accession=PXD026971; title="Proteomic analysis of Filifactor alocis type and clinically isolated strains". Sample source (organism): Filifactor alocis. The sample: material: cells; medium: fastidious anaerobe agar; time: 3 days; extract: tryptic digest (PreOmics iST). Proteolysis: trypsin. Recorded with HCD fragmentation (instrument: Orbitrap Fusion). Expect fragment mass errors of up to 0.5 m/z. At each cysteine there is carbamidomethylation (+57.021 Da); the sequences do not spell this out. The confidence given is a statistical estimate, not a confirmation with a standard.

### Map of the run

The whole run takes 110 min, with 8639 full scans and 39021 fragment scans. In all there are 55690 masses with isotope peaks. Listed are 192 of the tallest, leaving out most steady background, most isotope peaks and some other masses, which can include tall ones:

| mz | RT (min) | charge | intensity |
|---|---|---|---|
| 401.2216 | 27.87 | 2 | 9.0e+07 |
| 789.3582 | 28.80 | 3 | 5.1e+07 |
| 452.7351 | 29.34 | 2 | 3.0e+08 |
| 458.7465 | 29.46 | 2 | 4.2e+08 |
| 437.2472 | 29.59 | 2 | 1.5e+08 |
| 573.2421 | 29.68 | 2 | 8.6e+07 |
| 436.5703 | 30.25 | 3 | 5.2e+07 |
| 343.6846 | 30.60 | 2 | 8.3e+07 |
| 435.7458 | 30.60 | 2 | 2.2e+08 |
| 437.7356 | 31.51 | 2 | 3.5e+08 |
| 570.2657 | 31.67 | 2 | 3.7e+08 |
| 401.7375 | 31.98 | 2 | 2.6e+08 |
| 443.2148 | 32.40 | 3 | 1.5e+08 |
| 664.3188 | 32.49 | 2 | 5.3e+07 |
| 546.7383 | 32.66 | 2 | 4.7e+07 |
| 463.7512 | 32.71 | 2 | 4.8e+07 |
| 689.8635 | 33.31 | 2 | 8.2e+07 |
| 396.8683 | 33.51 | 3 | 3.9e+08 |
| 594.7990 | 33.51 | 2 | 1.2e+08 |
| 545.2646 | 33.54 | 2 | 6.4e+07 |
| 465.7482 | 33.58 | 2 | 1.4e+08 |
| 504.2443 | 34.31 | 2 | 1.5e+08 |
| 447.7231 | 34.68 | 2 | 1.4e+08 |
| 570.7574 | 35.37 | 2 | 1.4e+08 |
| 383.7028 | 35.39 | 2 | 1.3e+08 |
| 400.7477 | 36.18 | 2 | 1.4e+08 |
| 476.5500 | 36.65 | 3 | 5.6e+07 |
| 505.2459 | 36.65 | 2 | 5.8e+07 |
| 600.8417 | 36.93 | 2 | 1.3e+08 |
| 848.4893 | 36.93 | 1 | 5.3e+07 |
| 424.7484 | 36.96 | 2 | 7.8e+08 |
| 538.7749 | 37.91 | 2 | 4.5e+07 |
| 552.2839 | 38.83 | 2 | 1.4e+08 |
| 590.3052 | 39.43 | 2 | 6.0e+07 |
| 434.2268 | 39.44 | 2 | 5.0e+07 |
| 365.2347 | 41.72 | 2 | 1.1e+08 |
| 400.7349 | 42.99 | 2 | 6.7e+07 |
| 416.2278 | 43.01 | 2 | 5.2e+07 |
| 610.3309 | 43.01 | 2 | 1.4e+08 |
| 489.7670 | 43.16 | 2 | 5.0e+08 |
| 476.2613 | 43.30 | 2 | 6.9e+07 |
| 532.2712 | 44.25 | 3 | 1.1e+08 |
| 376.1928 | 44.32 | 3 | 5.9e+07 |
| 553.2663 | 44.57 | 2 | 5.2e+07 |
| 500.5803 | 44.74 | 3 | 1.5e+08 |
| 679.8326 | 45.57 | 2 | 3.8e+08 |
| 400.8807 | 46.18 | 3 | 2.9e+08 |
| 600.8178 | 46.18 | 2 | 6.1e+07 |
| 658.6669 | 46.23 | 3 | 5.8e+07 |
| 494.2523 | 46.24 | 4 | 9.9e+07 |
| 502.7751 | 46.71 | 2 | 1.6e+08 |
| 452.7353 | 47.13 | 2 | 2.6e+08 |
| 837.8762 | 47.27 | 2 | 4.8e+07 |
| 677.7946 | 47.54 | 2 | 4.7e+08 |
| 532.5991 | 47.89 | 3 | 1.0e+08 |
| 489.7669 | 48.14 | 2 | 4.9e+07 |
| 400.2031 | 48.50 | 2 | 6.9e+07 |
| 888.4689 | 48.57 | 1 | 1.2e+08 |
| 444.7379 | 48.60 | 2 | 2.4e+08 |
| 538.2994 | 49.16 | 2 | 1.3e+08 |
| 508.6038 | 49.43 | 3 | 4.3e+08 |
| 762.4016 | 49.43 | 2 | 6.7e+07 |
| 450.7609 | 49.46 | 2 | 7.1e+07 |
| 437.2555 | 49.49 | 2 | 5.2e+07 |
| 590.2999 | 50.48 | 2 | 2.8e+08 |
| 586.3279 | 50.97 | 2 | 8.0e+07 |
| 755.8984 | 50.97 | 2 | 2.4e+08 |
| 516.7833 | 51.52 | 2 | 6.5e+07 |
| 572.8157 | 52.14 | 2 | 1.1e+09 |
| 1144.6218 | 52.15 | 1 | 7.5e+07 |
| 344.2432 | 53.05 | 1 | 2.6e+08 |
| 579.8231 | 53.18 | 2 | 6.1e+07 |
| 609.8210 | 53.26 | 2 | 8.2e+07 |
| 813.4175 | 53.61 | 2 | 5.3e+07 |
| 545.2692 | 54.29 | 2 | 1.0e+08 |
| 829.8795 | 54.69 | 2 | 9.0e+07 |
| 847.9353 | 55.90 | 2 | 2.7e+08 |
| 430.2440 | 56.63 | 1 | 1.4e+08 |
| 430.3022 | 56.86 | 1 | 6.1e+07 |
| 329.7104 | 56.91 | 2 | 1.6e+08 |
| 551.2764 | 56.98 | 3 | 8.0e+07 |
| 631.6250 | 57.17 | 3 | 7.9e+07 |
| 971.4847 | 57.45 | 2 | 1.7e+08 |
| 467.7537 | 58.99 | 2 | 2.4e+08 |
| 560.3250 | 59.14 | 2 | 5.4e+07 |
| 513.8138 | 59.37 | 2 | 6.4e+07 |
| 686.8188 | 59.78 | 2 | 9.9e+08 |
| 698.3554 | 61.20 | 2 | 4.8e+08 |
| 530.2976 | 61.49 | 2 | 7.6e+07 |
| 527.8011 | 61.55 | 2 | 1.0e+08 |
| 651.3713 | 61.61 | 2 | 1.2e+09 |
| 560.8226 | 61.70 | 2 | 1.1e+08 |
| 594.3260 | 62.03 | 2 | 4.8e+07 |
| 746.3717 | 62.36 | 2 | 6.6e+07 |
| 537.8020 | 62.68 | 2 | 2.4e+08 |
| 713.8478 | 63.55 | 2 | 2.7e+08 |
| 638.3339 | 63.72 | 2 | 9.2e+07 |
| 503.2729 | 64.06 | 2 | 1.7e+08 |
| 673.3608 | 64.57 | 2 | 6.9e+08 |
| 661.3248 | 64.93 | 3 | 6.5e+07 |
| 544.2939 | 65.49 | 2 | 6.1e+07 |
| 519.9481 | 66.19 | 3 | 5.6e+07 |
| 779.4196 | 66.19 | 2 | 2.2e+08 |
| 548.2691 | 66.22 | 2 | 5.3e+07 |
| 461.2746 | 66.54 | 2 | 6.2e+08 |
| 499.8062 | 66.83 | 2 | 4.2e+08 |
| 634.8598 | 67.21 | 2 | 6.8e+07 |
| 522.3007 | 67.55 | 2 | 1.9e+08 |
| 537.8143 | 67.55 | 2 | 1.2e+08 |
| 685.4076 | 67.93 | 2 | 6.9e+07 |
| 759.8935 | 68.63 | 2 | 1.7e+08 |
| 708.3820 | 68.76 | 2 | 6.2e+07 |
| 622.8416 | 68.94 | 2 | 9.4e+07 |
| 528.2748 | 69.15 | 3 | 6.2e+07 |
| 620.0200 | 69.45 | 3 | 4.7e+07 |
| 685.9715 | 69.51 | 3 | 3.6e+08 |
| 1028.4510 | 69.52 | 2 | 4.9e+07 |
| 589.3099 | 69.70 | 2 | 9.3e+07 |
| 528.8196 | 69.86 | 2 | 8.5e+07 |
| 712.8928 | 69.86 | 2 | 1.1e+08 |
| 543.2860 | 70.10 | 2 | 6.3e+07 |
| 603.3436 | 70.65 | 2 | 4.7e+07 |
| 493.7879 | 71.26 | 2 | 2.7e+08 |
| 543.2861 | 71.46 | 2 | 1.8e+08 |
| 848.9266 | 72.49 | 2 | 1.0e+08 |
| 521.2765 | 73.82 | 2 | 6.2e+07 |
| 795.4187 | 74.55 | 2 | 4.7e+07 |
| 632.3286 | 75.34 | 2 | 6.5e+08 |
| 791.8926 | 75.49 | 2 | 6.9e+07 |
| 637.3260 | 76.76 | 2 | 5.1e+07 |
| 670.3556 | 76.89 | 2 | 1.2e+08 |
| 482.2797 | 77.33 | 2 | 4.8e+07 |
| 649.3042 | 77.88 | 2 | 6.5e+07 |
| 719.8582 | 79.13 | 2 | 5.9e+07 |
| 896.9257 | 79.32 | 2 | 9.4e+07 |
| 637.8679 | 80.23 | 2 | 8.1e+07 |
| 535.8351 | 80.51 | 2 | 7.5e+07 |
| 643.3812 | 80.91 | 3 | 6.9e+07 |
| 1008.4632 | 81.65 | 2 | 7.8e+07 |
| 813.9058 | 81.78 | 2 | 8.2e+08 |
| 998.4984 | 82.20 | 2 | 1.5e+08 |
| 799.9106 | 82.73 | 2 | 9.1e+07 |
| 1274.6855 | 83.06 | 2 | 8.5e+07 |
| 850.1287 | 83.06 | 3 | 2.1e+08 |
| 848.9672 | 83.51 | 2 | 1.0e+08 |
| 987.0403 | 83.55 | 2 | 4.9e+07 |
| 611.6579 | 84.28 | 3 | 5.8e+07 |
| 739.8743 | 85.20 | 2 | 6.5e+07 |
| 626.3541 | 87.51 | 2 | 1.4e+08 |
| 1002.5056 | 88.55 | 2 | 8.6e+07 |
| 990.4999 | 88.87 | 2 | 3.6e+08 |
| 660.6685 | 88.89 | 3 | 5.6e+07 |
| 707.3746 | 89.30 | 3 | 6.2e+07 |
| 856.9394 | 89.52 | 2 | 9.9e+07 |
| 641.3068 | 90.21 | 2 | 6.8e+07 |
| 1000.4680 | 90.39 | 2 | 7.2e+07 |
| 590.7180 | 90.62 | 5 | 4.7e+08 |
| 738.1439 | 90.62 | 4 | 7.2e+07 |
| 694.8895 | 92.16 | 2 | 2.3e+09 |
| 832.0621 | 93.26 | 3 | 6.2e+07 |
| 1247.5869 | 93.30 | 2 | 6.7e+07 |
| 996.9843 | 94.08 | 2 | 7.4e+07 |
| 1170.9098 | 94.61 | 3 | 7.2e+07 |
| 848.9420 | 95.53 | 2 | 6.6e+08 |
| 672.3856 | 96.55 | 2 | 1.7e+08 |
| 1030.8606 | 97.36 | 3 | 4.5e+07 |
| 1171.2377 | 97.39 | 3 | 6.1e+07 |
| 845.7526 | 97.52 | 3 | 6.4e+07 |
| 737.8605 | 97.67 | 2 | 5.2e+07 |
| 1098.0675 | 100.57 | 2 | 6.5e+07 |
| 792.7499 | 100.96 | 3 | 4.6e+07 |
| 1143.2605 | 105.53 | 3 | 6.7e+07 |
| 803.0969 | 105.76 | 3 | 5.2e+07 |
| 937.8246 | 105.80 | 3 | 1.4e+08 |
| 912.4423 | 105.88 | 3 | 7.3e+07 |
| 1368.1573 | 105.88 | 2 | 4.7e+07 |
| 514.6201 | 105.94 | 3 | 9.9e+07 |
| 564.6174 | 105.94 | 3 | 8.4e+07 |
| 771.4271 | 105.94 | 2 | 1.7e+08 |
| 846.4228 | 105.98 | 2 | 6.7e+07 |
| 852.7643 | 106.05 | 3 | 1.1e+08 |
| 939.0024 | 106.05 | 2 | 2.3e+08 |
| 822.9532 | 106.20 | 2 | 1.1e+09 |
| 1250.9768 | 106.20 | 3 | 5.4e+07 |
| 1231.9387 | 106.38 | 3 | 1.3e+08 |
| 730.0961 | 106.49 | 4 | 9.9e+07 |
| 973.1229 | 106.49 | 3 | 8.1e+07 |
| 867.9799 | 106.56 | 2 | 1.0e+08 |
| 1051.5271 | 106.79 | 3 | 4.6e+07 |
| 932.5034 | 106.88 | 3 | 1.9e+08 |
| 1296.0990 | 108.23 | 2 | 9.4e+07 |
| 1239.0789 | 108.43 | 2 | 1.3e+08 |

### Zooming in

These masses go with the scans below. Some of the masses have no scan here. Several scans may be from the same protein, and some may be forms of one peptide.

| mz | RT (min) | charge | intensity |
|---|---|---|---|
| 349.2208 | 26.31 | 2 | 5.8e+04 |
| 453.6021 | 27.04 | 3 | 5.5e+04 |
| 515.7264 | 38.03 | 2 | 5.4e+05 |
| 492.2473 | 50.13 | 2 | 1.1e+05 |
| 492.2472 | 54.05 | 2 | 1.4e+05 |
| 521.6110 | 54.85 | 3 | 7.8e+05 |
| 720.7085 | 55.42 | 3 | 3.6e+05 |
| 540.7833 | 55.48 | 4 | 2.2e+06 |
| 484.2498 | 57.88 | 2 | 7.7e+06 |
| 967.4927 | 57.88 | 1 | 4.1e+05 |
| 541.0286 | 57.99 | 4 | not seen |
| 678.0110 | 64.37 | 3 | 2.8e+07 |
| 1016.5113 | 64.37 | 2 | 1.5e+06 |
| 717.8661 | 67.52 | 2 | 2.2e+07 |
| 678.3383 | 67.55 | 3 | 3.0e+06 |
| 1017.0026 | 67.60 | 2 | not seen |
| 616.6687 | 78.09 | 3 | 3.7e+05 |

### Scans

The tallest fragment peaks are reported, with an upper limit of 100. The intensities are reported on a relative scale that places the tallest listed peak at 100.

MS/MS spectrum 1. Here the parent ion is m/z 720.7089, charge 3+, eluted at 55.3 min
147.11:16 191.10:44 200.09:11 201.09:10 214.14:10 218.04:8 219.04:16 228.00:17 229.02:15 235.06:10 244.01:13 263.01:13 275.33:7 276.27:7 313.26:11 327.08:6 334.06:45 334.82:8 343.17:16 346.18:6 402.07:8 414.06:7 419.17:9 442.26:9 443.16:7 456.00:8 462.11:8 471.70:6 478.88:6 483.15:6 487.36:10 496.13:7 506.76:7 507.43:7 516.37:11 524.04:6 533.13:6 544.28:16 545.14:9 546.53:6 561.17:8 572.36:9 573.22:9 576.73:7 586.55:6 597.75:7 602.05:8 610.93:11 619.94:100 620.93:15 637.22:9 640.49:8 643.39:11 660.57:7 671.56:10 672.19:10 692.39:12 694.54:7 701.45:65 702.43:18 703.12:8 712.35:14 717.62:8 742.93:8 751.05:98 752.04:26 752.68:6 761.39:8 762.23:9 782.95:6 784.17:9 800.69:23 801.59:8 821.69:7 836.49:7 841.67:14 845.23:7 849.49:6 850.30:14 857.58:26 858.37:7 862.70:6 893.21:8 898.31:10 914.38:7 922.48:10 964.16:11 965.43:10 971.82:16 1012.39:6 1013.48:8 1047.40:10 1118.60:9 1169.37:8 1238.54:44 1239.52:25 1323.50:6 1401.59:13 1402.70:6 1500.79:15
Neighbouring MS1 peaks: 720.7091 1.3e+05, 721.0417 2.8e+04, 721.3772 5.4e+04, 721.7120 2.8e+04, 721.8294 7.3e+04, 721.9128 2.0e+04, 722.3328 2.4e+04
Matched peaks:
147.11,y1 +K
275.33,y2 +K
346.18,y3 +A
761.39,y8
898.31,y9 +H
1012.39,y10 +N
506.76,y10^2
1238.54,y12 +PE
619.94,y12^2
1401.59,y13 +Y
701.45,y13^2
1500.79,y14 +V
751.05,y14^2
800.69,y15^2 +V
857.58,y16^2 +N
971.82,y18^2 +DL
219.04,b2 +AF
334.06,b3 +D
561.17,b5 +LN
922.48,b8 +VVY
610.93,y12-18^2
191.10,a2
419.17,a4
672.19,b19^3 or y7-18
1239.52,y12 isotope
1402.70,y13 isotope
Shortlist:
#1 AFDLNVVYPENHAATTAAKK | confident

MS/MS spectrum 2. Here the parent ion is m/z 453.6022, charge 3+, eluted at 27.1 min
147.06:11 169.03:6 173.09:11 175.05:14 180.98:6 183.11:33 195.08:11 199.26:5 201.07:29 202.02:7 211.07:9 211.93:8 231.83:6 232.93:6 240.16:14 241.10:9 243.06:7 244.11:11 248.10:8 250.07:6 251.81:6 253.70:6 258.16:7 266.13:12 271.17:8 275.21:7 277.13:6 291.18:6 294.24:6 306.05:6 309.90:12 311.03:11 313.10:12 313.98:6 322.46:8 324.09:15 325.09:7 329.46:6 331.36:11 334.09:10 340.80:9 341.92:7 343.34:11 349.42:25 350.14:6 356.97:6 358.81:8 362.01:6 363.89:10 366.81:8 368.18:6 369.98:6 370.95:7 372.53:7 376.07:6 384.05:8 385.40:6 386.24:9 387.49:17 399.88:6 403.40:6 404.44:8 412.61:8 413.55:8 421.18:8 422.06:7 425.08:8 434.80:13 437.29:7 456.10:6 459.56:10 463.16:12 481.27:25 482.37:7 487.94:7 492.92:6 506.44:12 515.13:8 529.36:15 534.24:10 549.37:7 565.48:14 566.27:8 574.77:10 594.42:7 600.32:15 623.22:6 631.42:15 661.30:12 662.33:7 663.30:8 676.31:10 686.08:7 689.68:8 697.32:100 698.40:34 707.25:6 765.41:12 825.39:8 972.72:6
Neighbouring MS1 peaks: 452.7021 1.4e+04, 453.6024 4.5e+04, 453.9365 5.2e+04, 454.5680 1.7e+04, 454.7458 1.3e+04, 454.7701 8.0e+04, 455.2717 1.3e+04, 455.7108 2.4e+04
Matched peaks:
175.05,y1 +R
529.36,y5
600.32,y6 +A
697.32,y7 +P
349.42,y7^2
825.39,y8 +K
413.55,y8^2
574.77,y11^2 +EGH
631.42,y12^2 +I
211.07,b2 +PI
534.24,b5 +EGH
271.17,y2-17
183.11,a2
698.40,y7 isotope
Shortlist:
#1 PIEGHKPAAAVLR | confident

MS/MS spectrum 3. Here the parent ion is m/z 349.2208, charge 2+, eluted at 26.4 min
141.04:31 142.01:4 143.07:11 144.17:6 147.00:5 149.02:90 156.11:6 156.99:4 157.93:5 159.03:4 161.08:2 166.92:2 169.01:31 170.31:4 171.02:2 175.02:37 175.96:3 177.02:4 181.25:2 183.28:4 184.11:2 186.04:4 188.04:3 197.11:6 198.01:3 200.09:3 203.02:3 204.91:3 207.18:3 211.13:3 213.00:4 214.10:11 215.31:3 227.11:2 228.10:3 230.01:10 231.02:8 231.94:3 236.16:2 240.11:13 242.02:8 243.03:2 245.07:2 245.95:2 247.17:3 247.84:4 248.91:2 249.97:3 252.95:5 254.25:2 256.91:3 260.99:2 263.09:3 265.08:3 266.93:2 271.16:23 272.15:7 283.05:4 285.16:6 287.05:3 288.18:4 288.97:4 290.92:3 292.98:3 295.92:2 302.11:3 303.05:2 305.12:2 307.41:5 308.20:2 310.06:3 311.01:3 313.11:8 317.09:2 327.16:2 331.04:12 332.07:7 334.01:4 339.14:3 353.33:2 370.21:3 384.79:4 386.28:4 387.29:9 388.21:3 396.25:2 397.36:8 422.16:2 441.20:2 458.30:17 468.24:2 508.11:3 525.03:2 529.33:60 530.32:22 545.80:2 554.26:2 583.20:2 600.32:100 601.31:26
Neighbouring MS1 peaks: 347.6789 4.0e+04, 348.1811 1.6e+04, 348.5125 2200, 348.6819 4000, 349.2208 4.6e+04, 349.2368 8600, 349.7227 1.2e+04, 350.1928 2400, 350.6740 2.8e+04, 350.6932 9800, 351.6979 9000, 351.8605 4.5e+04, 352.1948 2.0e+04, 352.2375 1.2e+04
Compared with scan 2, the neutral mass is about 661.36 Da lighter. Recurring here: scan 2's y1, y5 and y6.
Matched peaks:
175.02,y1 +R
288.18,y2 +L
387.29,y3 +V
458.30,y4 +A
529.33,y5 +A
600.32,y6 +A
169.01,b2 +PA
240.11,b3 +A
271.16,y2-17
141.04,a2
388.21,y3 isotope
530.32,y5 isotope
601.31,y6 isotope
Shortlist:
#1 PAAAVLR | confident

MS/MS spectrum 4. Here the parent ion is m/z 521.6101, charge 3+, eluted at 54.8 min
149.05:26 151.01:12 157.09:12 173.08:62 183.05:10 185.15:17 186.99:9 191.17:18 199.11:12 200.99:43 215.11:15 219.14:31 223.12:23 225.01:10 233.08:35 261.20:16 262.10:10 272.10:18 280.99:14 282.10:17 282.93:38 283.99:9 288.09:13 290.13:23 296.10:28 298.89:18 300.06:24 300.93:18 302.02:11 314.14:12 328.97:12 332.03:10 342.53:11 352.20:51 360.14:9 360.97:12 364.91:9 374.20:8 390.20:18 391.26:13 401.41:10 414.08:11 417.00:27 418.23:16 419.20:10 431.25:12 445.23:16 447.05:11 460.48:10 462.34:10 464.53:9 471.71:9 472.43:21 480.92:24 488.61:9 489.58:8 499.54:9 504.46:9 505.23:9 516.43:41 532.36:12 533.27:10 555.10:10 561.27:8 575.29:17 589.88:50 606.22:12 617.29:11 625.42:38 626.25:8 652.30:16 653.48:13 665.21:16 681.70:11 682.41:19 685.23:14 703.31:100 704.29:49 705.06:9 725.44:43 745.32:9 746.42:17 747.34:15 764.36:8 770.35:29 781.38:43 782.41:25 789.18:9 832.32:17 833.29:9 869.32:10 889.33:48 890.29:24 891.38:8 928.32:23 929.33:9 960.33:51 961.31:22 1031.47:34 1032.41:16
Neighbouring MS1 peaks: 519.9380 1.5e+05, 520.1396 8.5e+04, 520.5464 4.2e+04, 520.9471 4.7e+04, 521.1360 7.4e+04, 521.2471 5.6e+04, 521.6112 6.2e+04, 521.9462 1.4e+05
Matched peaks:
390.20,y3 +SRK
505.23,y4 +D
606.22,y5 +T
703.31,y6 +P
352.20,y6^2
832.32,y7 +E
889.33,y8 +G
445.23,y8^2
960.33,y9 +A
480.92,y9^2
1031.47,y10 +A
516.43,y10^2
589.88,y11^2 +F
625.42,y12^2 +A
681.70,y13^2 +L
725.44,y14^2 +S
200.99,b2 +IS
314.14,b3 +L
685.23,y6-18
183.05,b2-18
296.10,b3-18
173.08,a2
704.29,y6 isotope
833.29,y7 isotope
890.29,y8 isotope
961.31,y9 isotope
1032.41,y10 isotope
Shortlist:
#1 ISLAFAAGEPTDSRK | confident

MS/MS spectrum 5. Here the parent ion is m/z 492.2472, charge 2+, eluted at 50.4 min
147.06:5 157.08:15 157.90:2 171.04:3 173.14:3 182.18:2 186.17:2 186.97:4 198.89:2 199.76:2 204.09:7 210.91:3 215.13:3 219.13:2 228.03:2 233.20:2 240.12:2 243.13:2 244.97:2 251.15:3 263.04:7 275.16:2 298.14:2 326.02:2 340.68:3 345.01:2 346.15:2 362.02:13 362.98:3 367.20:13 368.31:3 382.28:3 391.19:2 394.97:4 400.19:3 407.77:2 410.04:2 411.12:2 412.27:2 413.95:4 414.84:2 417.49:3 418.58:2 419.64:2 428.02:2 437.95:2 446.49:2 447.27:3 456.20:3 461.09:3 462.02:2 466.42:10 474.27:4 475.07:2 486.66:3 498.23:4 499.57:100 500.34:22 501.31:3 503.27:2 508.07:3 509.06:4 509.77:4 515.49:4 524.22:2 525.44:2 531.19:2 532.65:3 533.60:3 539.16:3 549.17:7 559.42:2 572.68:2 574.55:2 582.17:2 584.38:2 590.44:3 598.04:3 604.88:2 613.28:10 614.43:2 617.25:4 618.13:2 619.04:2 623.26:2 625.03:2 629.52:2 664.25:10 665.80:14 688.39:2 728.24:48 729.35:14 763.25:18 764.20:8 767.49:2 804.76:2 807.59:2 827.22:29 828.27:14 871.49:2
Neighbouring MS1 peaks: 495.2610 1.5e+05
Matched peaks:
147.06,y1 +K
204.09,y2 +G
367.20,y3 +Y
466.42,y4 +V
613.28,y5 +M(+15.99)
728.24,y6 +D
827.22,y7 +V
157.08,b2 +GV
617.25,b6
368.31,y3 isotope
614.43,y5 isotope
618.13,b6 isotope
729.35,y6 isotope
828.27,y7 isotope
Shortlist:
#1 GVVDM(+15.99)VYGK | confident

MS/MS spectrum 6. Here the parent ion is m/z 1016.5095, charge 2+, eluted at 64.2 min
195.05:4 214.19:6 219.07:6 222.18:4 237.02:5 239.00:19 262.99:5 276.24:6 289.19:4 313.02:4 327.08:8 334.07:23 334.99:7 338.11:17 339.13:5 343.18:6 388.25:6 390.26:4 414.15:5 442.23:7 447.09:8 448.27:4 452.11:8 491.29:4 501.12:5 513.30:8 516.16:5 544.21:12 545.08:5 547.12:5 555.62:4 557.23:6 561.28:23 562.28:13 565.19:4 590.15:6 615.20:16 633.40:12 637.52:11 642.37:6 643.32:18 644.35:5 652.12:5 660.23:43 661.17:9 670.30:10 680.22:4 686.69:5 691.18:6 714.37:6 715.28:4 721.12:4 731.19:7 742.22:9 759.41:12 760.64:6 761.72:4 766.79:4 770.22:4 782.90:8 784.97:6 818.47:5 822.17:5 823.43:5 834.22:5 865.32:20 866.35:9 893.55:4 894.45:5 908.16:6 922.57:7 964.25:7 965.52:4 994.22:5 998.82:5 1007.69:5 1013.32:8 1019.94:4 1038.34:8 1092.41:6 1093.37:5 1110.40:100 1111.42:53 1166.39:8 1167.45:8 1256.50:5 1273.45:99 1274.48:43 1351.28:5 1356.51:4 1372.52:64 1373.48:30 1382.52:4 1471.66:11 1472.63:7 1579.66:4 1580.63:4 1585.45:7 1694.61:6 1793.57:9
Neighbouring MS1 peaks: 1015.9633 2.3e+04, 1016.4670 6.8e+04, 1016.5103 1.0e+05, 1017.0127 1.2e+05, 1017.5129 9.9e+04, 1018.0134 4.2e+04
Relative to scan 1, the neutral mass is about 128.10 Da lighter. The peaks in common include that scan's b2, b3, b5 and b8. Shifted by that mass, divided by the ion's charge: scan 1's y8 to 633.40 (y7 here), y9 to 770.22 (y8 here), y12 to 1110.40 (y11 here), y13 to 1273.45 (y12 here), y13^2 to 637.52 (y12^2 here).
Matched peaks:
289.19,y3 +AAK
390.26,y4 +T
491.29,y5 +T
633.40,y7 +AA
770.22,y8 +H
1013.32,y10 +EN
1110.40,y11 +P
1273.45,y12 +Y
637.52,y12^2
1372.52,y13 +V
1471.66,y14 +V
219.07,b2 +AF
334.07,b3 +D
447.09,b4 +L
561.28,b5 +N
660.23,b6 +V
759.41,b7 +V
922.57,b8 +Y
615.20,y7-18
1092.41,y11-18
1256.50,y12-17
642.37,b6-18
643.32,b6-17
742.22,b7-17
1382.52,b12-17
731.19,a7
894.45,a8
544.21,b5-17 or y6-18
644.35,b6-17 isotope
661.17,b6 isotope
1111.42,y11 isotope
1274.48,y12 isotope
1373.48,y13 isotope
1472.63,y14 isotope
Shortlist:
#1 AFDLNVVYPENHAATTAAK | confident

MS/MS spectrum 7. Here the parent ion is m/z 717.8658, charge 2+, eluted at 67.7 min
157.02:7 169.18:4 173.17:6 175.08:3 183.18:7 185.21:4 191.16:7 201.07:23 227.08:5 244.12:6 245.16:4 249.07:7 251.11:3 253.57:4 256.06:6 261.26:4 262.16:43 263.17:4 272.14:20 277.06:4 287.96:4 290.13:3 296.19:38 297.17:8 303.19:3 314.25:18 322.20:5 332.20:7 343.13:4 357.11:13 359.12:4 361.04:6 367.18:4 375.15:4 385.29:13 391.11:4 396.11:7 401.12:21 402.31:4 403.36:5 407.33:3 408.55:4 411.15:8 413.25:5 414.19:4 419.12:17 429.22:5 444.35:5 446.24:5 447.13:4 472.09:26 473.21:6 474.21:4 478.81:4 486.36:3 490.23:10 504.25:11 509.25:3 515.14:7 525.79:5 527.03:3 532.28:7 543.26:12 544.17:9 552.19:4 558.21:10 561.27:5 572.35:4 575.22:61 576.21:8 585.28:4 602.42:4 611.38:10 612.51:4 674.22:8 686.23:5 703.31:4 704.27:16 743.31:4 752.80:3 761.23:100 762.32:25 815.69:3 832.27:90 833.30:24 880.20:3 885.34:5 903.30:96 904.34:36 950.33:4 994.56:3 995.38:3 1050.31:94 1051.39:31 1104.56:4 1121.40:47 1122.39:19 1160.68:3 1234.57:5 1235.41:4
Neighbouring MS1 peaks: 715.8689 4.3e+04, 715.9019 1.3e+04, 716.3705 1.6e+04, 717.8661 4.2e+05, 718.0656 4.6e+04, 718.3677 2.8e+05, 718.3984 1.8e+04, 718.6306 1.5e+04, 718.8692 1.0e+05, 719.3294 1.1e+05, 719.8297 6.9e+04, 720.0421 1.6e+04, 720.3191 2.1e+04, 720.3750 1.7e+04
Compared with scan 4, the neutral mass is about 128.09 Da lighter. The peaks in common include that scan's b2 and b3. Moved by the same mass: that scan's y3 to 262.16 (y2 here), y6 to 575.22 (y5 here), y7 to 704.27 (y6 here), y8 to 761.23 (y7 here), y9 to 832.27 (y8 here).
Matched peaks:
175.08,y1 +R
262.16,y2 +S
575.22,y5 +PTD
704.27,y6 +E
761.23,y7 +G
832.27,y8 +A
903.30,y9 +A
1050.31,y10 +F
1121.40,y11 +A
1234.57,y12 +L
201.07,b2 +IS
314.25,b3 +L
385.29,b4 +A
532.28,b5 +F
674.22,b7 +AA
157.02,y1-18
244.12,y2-18
359.12,y3-18
558.21,y5-17
686.23,y6-18
743.31,y7-18
885.34,y9-18
183.18,b2-18
296.19,b3-18
367.18,b4-18
585.28,b6-18
173.17,a2
357.11,a4
504.25,a5
576.21,y5 isotope
762.32,y7 isotope
833.30,y8 isotope
904.34,y9 isotope
1051.39,y10 isotope
1122.39,y11 isotope
1235.41,y12 isotope
Shortlist:
#1 ISLAFAAGEPTDSR | confident

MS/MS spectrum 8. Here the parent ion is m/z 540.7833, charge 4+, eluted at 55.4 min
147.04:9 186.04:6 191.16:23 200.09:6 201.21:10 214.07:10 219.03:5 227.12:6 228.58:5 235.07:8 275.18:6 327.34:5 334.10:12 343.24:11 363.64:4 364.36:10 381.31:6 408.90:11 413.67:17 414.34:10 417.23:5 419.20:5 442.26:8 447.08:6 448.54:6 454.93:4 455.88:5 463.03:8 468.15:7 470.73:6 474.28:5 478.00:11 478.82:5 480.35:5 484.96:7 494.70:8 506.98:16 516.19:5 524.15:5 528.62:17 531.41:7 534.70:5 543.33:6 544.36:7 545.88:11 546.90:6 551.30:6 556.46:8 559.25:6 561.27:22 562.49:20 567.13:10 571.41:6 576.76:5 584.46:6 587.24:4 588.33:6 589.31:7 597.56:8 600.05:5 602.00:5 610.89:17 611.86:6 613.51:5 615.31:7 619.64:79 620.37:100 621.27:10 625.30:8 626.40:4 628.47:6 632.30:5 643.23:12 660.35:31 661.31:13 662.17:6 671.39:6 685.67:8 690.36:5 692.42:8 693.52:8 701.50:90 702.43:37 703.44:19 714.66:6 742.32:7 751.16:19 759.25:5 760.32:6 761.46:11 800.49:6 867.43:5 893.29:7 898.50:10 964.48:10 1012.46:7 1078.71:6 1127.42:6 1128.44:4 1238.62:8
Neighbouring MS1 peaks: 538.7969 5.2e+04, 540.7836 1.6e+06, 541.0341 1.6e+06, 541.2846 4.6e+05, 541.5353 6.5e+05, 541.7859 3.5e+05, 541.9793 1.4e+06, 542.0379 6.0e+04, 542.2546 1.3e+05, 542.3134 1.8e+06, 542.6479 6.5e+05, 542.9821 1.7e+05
Same neutral mass as scan 1, at another charge and at about the same time. Shared peaks include that scan's y8, y9, y10, y10^2, y12, y13^2, y14^2 and y15^2.
Matched peaks:
147.04,y1 +K
275.18,y2 +K
417.23,y4 +AA
690.36,y7 +ATT
761.46,y8 +A
898.50,y9 +H
1012.46,y10 +N
506.98,y10^2
571.41,y11^2 +E
1238.62,y12 +P
413.67,y12^3
701.50,y13^2 +Y
751.16,y14^2 +V
800.49,y15^2 +V
219.03,b2 +AF
334.10,b3 +D
561.27,b5 +LN
660.35,b6 +V
610.89,y12-18^2
201.21,b2-18
643.23,b6-17
191.16,a2
619.64,y12^2 or y6
661.31,b6 isotope
Shortlist:
#1 AFDLNVVYPENHAATTAAKK | confident

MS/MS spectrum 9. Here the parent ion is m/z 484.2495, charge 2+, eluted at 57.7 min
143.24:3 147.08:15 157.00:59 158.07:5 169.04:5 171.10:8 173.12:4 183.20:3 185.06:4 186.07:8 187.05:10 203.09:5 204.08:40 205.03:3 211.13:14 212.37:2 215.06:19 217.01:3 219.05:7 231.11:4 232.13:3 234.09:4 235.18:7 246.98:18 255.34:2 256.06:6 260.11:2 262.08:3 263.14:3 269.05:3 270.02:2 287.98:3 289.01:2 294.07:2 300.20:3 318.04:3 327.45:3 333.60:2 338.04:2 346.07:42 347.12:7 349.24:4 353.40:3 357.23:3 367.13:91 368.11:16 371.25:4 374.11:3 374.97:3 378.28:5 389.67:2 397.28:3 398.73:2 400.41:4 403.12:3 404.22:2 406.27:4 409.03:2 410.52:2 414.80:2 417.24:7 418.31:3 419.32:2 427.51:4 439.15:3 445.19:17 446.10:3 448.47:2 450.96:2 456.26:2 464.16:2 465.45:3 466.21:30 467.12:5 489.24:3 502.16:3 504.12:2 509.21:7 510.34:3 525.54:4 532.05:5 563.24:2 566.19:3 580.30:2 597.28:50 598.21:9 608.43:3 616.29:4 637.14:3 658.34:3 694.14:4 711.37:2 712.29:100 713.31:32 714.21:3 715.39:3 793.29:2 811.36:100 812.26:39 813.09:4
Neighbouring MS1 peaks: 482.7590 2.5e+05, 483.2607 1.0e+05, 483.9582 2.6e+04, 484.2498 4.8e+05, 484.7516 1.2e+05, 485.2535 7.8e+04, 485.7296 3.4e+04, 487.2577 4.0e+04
Against scan 5, this peptide measures about 16.00 Da lighter. Shared peaks include scan 5's b2, y1, y2, y3 and y4. Moved by the same mass: scan 5's y5 to 597.28, y6 to 712.29, y7 to 811.36.
Matched peaks:
147.08,y1 +K
204.08,y2 +G
367.13,y3 +Y
466.21,y4 +V
597.28,y5 +M
712.29,y6 +D
811.36,y7 +V
157.00,b2 +GV
256.06,b3 +V
502.16,b5 +DM
186.07,y2-18
187.05,y2-17
368.11,y3 isotope
467.12,y4 isotope
598.21,y5 isotope
713.31,y6 isotope
812.26,y7 isotope
Shortlist:
#1 GVVDMVYGK | confident

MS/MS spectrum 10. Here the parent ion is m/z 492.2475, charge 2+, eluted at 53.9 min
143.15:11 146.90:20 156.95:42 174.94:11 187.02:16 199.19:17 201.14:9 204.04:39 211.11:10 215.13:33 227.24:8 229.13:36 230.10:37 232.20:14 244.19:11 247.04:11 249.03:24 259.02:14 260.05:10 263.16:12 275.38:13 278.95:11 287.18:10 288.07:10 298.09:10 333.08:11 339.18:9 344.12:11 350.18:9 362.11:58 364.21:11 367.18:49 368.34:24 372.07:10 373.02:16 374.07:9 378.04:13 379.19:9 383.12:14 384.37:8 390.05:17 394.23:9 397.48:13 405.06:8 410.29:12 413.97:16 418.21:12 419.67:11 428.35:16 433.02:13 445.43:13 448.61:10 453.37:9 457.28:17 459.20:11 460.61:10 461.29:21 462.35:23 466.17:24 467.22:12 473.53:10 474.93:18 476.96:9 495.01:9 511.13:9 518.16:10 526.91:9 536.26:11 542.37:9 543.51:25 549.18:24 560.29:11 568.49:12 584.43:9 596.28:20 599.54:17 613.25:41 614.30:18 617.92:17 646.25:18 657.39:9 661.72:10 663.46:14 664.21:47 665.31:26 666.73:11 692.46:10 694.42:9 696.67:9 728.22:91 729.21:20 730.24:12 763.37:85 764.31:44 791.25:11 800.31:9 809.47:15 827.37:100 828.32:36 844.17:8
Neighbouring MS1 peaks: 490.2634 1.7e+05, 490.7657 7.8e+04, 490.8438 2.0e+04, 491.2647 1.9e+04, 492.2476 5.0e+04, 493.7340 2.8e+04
Same precursor as scan 5, but 4 min later. The peaks in common include that scan's b2, y2, y3, y4, y5, y6 and y7.
Matched peaks:
204.04,y2 +GK
367.18,y3 +Y
466.17,y4 +V
613.25,y5 +M(+15.99)
728.22,y6 +D
827.37,y7 +V
156.95,b2 +GV
518.16,b5 +VDM(+15.99)
187.02,y2-17
614.30,y5 isotope
729.21,y6 isotope
828.32,y7 isotope
Shortlist:
#1 GVVDM(+15.99)VYGK | confident

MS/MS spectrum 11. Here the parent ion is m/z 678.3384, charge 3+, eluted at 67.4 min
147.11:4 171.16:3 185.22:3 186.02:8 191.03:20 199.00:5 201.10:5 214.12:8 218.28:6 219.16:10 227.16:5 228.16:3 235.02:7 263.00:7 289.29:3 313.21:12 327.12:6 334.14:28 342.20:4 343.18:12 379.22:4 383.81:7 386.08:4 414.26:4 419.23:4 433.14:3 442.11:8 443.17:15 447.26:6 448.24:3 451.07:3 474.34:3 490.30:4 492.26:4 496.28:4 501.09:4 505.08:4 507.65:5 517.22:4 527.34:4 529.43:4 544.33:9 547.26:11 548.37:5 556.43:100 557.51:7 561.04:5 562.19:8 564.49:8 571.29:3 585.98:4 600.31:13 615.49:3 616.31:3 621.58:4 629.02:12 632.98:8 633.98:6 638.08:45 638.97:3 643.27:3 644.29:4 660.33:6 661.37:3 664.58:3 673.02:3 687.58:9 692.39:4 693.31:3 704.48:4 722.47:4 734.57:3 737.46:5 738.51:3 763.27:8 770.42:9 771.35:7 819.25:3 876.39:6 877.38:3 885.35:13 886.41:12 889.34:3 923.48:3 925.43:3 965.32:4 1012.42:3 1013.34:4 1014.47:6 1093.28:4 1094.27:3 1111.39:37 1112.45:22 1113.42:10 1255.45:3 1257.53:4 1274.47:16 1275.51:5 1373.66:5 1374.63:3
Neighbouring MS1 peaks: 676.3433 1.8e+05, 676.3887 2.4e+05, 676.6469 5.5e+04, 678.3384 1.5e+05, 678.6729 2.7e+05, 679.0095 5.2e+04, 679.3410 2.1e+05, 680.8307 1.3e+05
Relative to scan 6, the neutral mass is about 0.99 Da heavier. The peaks in common include scan 6's b2, b3, b4, b5, b6 and y8.
Matched peaks:
147.11,y1 +K
562.19,y6
770.42,y8 +HA
885.35,y9 +N(+0.98)
443.17,y9^2
1014.47,y10 +E
507.65,y10^2
1111.39,y11 +P
556.43,y11^2
1274.47,y12 +Y
638.08,y12^2
1373.66,y13 +V
687.58,y13^2
219.16,b2 +AF
334.14,b3 +D
447.26,b4 +L
561.04,b5 +N
660.33,b6 +V
547.26,y11-18^2
643.27,b6-17
191.03,a2
544.33,y6-18 or b5-17
629.02,y12-18^2 or y12-17^2
661.37,b6 isotope
1112.45,y11 isotope
1275.51,y12 isotope
1374.63,y13 isotope
Shortlist:
#1 AFDLNVVYPEN(+0.98)HAATTAAK | likely

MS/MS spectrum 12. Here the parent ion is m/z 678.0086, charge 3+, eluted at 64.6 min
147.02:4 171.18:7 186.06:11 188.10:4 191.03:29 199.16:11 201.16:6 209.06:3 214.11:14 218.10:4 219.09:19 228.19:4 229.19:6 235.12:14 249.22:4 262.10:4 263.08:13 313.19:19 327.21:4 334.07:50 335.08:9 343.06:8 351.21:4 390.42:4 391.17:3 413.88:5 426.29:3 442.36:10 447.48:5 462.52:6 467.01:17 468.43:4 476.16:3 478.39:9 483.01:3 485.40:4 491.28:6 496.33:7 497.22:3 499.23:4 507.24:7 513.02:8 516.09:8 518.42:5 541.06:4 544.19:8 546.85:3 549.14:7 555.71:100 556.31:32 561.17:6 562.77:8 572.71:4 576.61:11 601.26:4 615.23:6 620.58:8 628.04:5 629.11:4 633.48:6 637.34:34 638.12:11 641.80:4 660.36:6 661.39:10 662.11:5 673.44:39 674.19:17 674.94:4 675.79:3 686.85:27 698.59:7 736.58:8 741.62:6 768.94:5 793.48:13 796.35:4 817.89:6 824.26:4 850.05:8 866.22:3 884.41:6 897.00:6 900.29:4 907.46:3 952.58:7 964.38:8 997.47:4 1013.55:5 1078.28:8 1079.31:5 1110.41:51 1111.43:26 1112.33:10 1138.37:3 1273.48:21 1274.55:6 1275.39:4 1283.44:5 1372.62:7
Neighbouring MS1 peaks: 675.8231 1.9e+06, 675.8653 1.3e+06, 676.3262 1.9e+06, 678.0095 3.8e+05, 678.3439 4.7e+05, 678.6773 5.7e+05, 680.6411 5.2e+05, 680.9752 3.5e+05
The same neutral mass as scan 6, in a different charge state and at about the same time. The peaks in common include scan 6's b3, b5, b6, y10, y11, y12, y12^2 and y13.
Matched peaks:
147.02,y1 +K
218.10,y2 +A
884.41,y9
1013.55,y10 +E
507.24,y10^2
1110.41,y11 +P
555.71,y11^2
1273.48,y12 +Y
637.34,y12^2
1372.62,y13 +V
686.85,y13^2
793.48,y15^2 +NV
850.05,y16^2 +L
907.46,y17^2 +D
219.09,b2 +AF
334.07,b3 +D
561.17,b5 +LN
660.36,b6 +V
615.23,y7-18
191.03,a2
1111.43,y11 isotope
1274.55,y12 isotope
Shortlist:
#1 AFDLNVVYPENHAATTAAK | confident

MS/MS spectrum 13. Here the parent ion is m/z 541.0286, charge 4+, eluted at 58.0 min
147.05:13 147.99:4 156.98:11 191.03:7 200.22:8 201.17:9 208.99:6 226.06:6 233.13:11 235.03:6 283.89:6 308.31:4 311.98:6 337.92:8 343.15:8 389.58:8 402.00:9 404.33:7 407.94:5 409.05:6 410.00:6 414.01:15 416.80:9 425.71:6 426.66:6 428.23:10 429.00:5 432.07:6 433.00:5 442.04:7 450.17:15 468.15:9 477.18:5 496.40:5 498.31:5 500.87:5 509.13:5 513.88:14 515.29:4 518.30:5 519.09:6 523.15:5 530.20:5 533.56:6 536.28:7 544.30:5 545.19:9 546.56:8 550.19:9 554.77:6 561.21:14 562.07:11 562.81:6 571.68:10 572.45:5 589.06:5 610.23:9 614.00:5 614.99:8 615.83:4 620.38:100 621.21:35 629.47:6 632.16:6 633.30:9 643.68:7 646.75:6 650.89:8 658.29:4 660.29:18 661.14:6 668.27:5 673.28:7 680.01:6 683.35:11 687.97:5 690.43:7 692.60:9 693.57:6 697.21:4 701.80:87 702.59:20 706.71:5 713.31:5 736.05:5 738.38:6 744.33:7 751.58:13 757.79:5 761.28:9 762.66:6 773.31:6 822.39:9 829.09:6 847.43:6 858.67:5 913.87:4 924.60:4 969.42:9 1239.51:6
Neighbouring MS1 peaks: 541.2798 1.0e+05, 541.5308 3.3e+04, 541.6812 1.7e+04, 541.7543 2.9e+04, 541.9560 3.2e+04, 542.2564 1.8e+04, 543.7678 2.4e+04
Relative to scan 1, this peptide measures about 0.98 Da heavier. Recurring here: that scan's b5, y1, y8, y12^2 and y13^2.
Matched peaks:
147.05,y1 +K
518.30,y5
690.43,y7 +AT
761.28,y8 +A
450.17,y9^2 +H
571.68,y11^2 +EN(+0.98)
1239.51,y12 +P
620.38,y12^2
414.01,y12^3
701.80,y13^2 +Y
468.15,y13^3
751.58,y14^2 +V
610.23,y17^3 +LNV
561.21,b5
660.29,b6 +V
822.39,b15^2
744.33,y8-17
191.03,a2
661.14,b6 isotope
Shortlist:
#1 AFDLNVVYPEN(+0.98)HAATTAAKK | probable

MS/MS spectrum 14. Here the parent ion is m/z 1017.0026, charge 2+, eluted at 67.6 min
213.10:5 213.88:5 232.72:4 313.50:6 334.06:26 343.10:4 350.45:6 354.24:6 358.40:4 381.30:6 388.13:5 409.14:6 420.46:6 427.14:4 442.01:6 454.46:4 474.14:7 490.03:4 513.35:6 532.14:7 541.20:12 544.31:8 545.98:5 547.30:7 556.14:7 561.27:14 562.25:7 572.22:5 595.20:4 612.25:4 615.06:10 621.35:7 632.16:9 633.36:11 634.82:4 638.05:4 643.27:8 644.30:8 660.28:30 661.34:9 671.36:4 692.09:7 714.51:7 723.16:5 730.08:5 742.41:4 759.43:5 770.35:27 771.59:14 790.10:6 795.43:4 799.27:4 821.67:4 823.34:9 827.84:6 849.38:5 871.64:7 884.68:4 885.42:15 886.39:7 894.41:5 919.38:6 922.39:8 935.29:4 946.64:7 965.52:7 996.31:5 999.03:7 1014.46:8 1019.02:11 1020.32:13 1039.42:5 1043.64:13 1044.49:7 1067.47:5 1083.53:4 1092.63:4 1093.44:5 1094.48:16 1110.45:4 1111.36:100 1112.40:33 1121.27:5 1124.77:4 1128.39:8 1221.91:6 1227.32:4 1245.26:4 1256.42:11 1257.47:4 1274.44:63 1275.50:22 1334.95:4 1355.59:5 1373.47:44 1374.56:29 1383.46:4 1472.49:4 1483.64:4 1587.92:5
Against scan 6, this peptide measures about 0.99 Da heavier. Recurring here: scan 6's b3, b5, b6, b7, b8, y7 and y8.
Matched peaks:
633.36,y7
770.35,y8 +H
885.42,y9 +N(+0.98)
1014.46,y10 +E
1111.36,y11 +P
1274.44,y12 +Y
1373.47,y13 +V
334.06,b3 +AFD
561.27,b5 +LN
660.28,b6 +V
759.43,b7 +V
922.39,b8 +Y
474.14,y5-17
996.31,y10-18
1093.44,y11-18
1094.48,y11-17
1256.42,y12-18
1355.59,y13-18
643.27,b6-17
742.41,b7-17
1383.46,b12-17
632.16,a6
894.41,a8
544.31,b5-17 or y6-18
661.34,b6 isotope
886.39,y9 isotope
1112.40,y11 isotope
1275.50,y12 isotope
1374.56,y13 isotope
Shortlist:
#1 AFDLNVVYPEN(+0.98)HAATTAAK | probable

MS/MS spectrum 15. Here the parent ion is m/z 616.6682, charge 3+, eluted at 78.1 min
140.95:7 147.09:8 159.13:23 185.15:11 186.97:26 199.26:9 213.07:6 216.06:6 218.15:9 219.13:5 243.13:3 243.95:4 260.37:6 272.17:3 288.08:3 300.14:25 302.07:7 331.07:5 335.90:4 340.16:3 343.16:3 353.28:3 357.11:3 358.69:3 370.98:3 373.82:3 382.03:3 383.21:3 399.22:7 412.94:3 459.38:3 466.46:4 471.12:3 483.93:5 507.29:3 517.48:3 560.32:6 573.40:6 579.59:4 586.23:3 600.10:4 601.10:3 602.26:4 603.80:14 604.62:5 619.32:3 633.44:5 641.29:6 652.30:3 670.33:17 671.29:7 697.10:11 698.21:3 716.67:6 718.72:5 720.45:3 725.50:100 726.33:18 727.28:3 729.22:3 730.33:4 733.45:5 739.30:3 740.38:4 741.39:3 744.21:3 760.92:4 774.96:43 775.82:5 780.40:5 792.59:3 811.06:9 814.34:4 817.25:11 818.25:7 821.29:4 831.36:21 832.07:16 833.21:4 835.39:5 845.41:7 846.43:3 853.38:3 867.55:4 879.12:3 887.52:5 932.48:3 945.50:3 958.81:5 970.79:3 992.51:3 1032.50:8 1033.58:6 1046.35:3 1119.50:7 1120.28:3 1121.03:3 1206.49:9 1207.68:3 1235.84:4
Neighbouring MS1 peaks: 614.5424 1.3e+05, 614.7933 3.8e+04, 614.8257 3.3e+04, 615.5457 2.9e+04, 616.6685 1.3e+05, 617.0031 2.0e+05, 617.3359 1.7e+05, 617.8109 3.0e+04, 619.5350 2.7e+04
Matched peaks:
147.09,y1 +K
218.15,y2 +A
331.07,y3 +L
573.40,y5 +IE
670.33,y6 +P
817.25,y7 +F
945.50,y8 +K
1032.50,y9 +S
1119.50,y10 +S
1206.49,y11 +S
603.80,y11^2
697.10,y12^2 +W
725.50,y13^2 +G
774.96,y14^2 +V
831.36,y15^2 +L
186.97,b2 +GE
300.14,b3 +L
399.22,b4 +V
729.22,b7 +GWS
159.13,Imm-W
671.29,y6 isotope
818.25,y7 isotope
1207.68,y11 isotope
Shortlist:
#1 GELVGWSSSKFPIELAK | confident

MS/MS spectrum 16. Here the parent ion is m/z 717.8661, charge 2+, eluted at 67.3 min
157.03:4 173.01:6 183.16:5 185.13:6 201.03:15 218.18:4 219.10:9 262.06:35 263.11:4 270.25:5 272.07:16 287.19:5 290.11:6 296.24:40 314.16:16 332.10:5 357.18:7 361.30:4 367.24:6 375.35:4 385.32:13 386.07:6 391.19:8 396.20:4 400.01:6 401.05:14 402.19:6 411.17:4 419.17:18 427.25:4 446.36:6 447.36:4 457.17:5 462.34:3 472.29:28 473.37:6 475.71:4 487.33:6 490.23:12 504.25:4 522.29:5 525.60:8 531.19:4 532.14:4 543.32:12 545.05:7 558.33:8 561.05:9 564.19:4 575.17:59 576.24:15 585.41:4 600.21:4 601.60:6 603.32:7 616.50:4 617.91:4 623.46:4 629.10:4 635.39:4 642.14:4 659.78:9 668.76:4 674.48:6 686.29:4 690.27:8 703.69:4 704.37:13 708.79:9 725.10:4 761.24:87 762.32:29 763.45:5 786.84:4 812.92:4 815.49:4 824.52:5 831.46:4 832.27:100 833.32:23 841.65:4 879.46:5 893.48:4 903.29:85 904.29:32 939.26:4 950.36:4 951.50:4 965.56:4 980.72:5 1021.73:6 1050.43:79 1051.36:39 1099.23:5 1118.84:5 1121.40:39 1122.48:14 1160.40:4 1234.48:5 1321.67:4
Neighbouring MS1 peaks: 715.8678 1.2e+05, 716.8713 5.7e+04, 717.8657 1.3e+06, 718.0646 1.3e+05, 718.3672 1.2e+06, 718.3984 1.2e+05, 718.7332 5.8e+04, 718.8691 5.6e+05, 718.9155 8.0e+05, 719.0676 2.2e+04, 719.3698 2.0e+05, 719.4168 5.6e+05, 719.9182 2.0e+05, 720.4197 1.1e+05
Same precursor as scan 7 and at about the same time. Shared peaks include scan 7's y5, y6, y7, y8, y9, y10, y11 and y12.
Matched peaks:
262.06,y2 +SR
575.17,y5 +PTD
704.37,y6 +E
761.24,y7 +G
832.27,y8 +A
903.29,y9 +A
1050.43,y10 +F
525.60,y10^2
1121.40,y11 +A
561.05,y11^2
1234.48,y12 +L
201.03,b2 +IS
314.16,b3 +L
385.32,b4 +A
603.32,b6 +FA
157.03,y1-18
686.29,y6-18
296.24,b3-18
367.24,b4-18
173.01,a2
357.18,a4
504.25,a5
708.79,parent-18^2
576.24,y5 isotope
762.32,y7 isotope
833.32,y8 isotope
904.29,y9 isotope
1051.36,y10 isotope
1122.48,y11 isotope
Shortlist:
#1 ISLAFAAGEPTDSR | confident

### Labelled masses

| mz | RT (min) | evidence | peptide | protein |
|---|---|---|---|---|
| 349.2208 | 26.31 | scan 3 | PAAAVLR | fldB |
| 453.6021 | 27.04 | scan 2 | PIEGHKPAAAVLR | fldB |
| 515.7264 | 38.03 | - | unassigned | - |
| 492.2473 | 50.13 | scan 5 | GVVDM(+15.99)VYGK | fldB |
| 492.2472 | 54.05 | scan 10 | GVVDM(+15.99)VYGK | fldB |
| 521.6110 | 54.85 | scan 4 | ISLAFAAGEPTDSRK | fldB |
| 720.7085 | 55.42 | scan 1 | AFDLNVVYPENHAATTAAKK | fldB |
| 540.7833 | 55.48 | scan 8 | AFDLNVVYPENHAATTAAKK | fldB |
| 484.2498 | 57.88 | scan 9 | GVVDMVYGK | fldB |
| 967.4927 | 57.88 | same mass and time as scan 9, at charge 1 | GVVDMVYGK | fldB |
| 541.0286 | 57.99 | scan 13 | AFDLNVVYPEN(+0.98)HAATTAAKK | fldB |
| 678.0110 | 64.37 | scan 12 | AFDLNVVYPENHAATTAAK | fldB |
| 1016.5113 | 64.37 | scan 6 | AFDLNVVYPENHAATTAAK | fldB |
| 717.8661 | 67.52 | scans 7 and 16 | ISLAFAAGEPTDSR | fldB |
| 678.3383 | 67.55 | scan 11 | AFDLNVVYPEN(+0.98)HAATTAAK (uncertain) | fldB, if the peptide is right |
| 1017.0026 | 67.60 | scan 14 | AFDLNVVYPEN(+0.98)HAATTAAK | fldB |
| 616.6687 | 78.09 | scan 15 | GELVGWSSSKFPIELAK | fldB |

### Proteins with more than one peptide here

- Scans 1, 2, 3, 4, 5, 6, 7, 8, 9, 10, 12, 13, 14, 15 and 16: 8 peptides of R-phenyllactate dehydratase, medium subunit (fldB, D6GTN5). These scans cover residues 16-37, 45-81 and 105-119 of its 442 residues. Scan 11 may belong here too.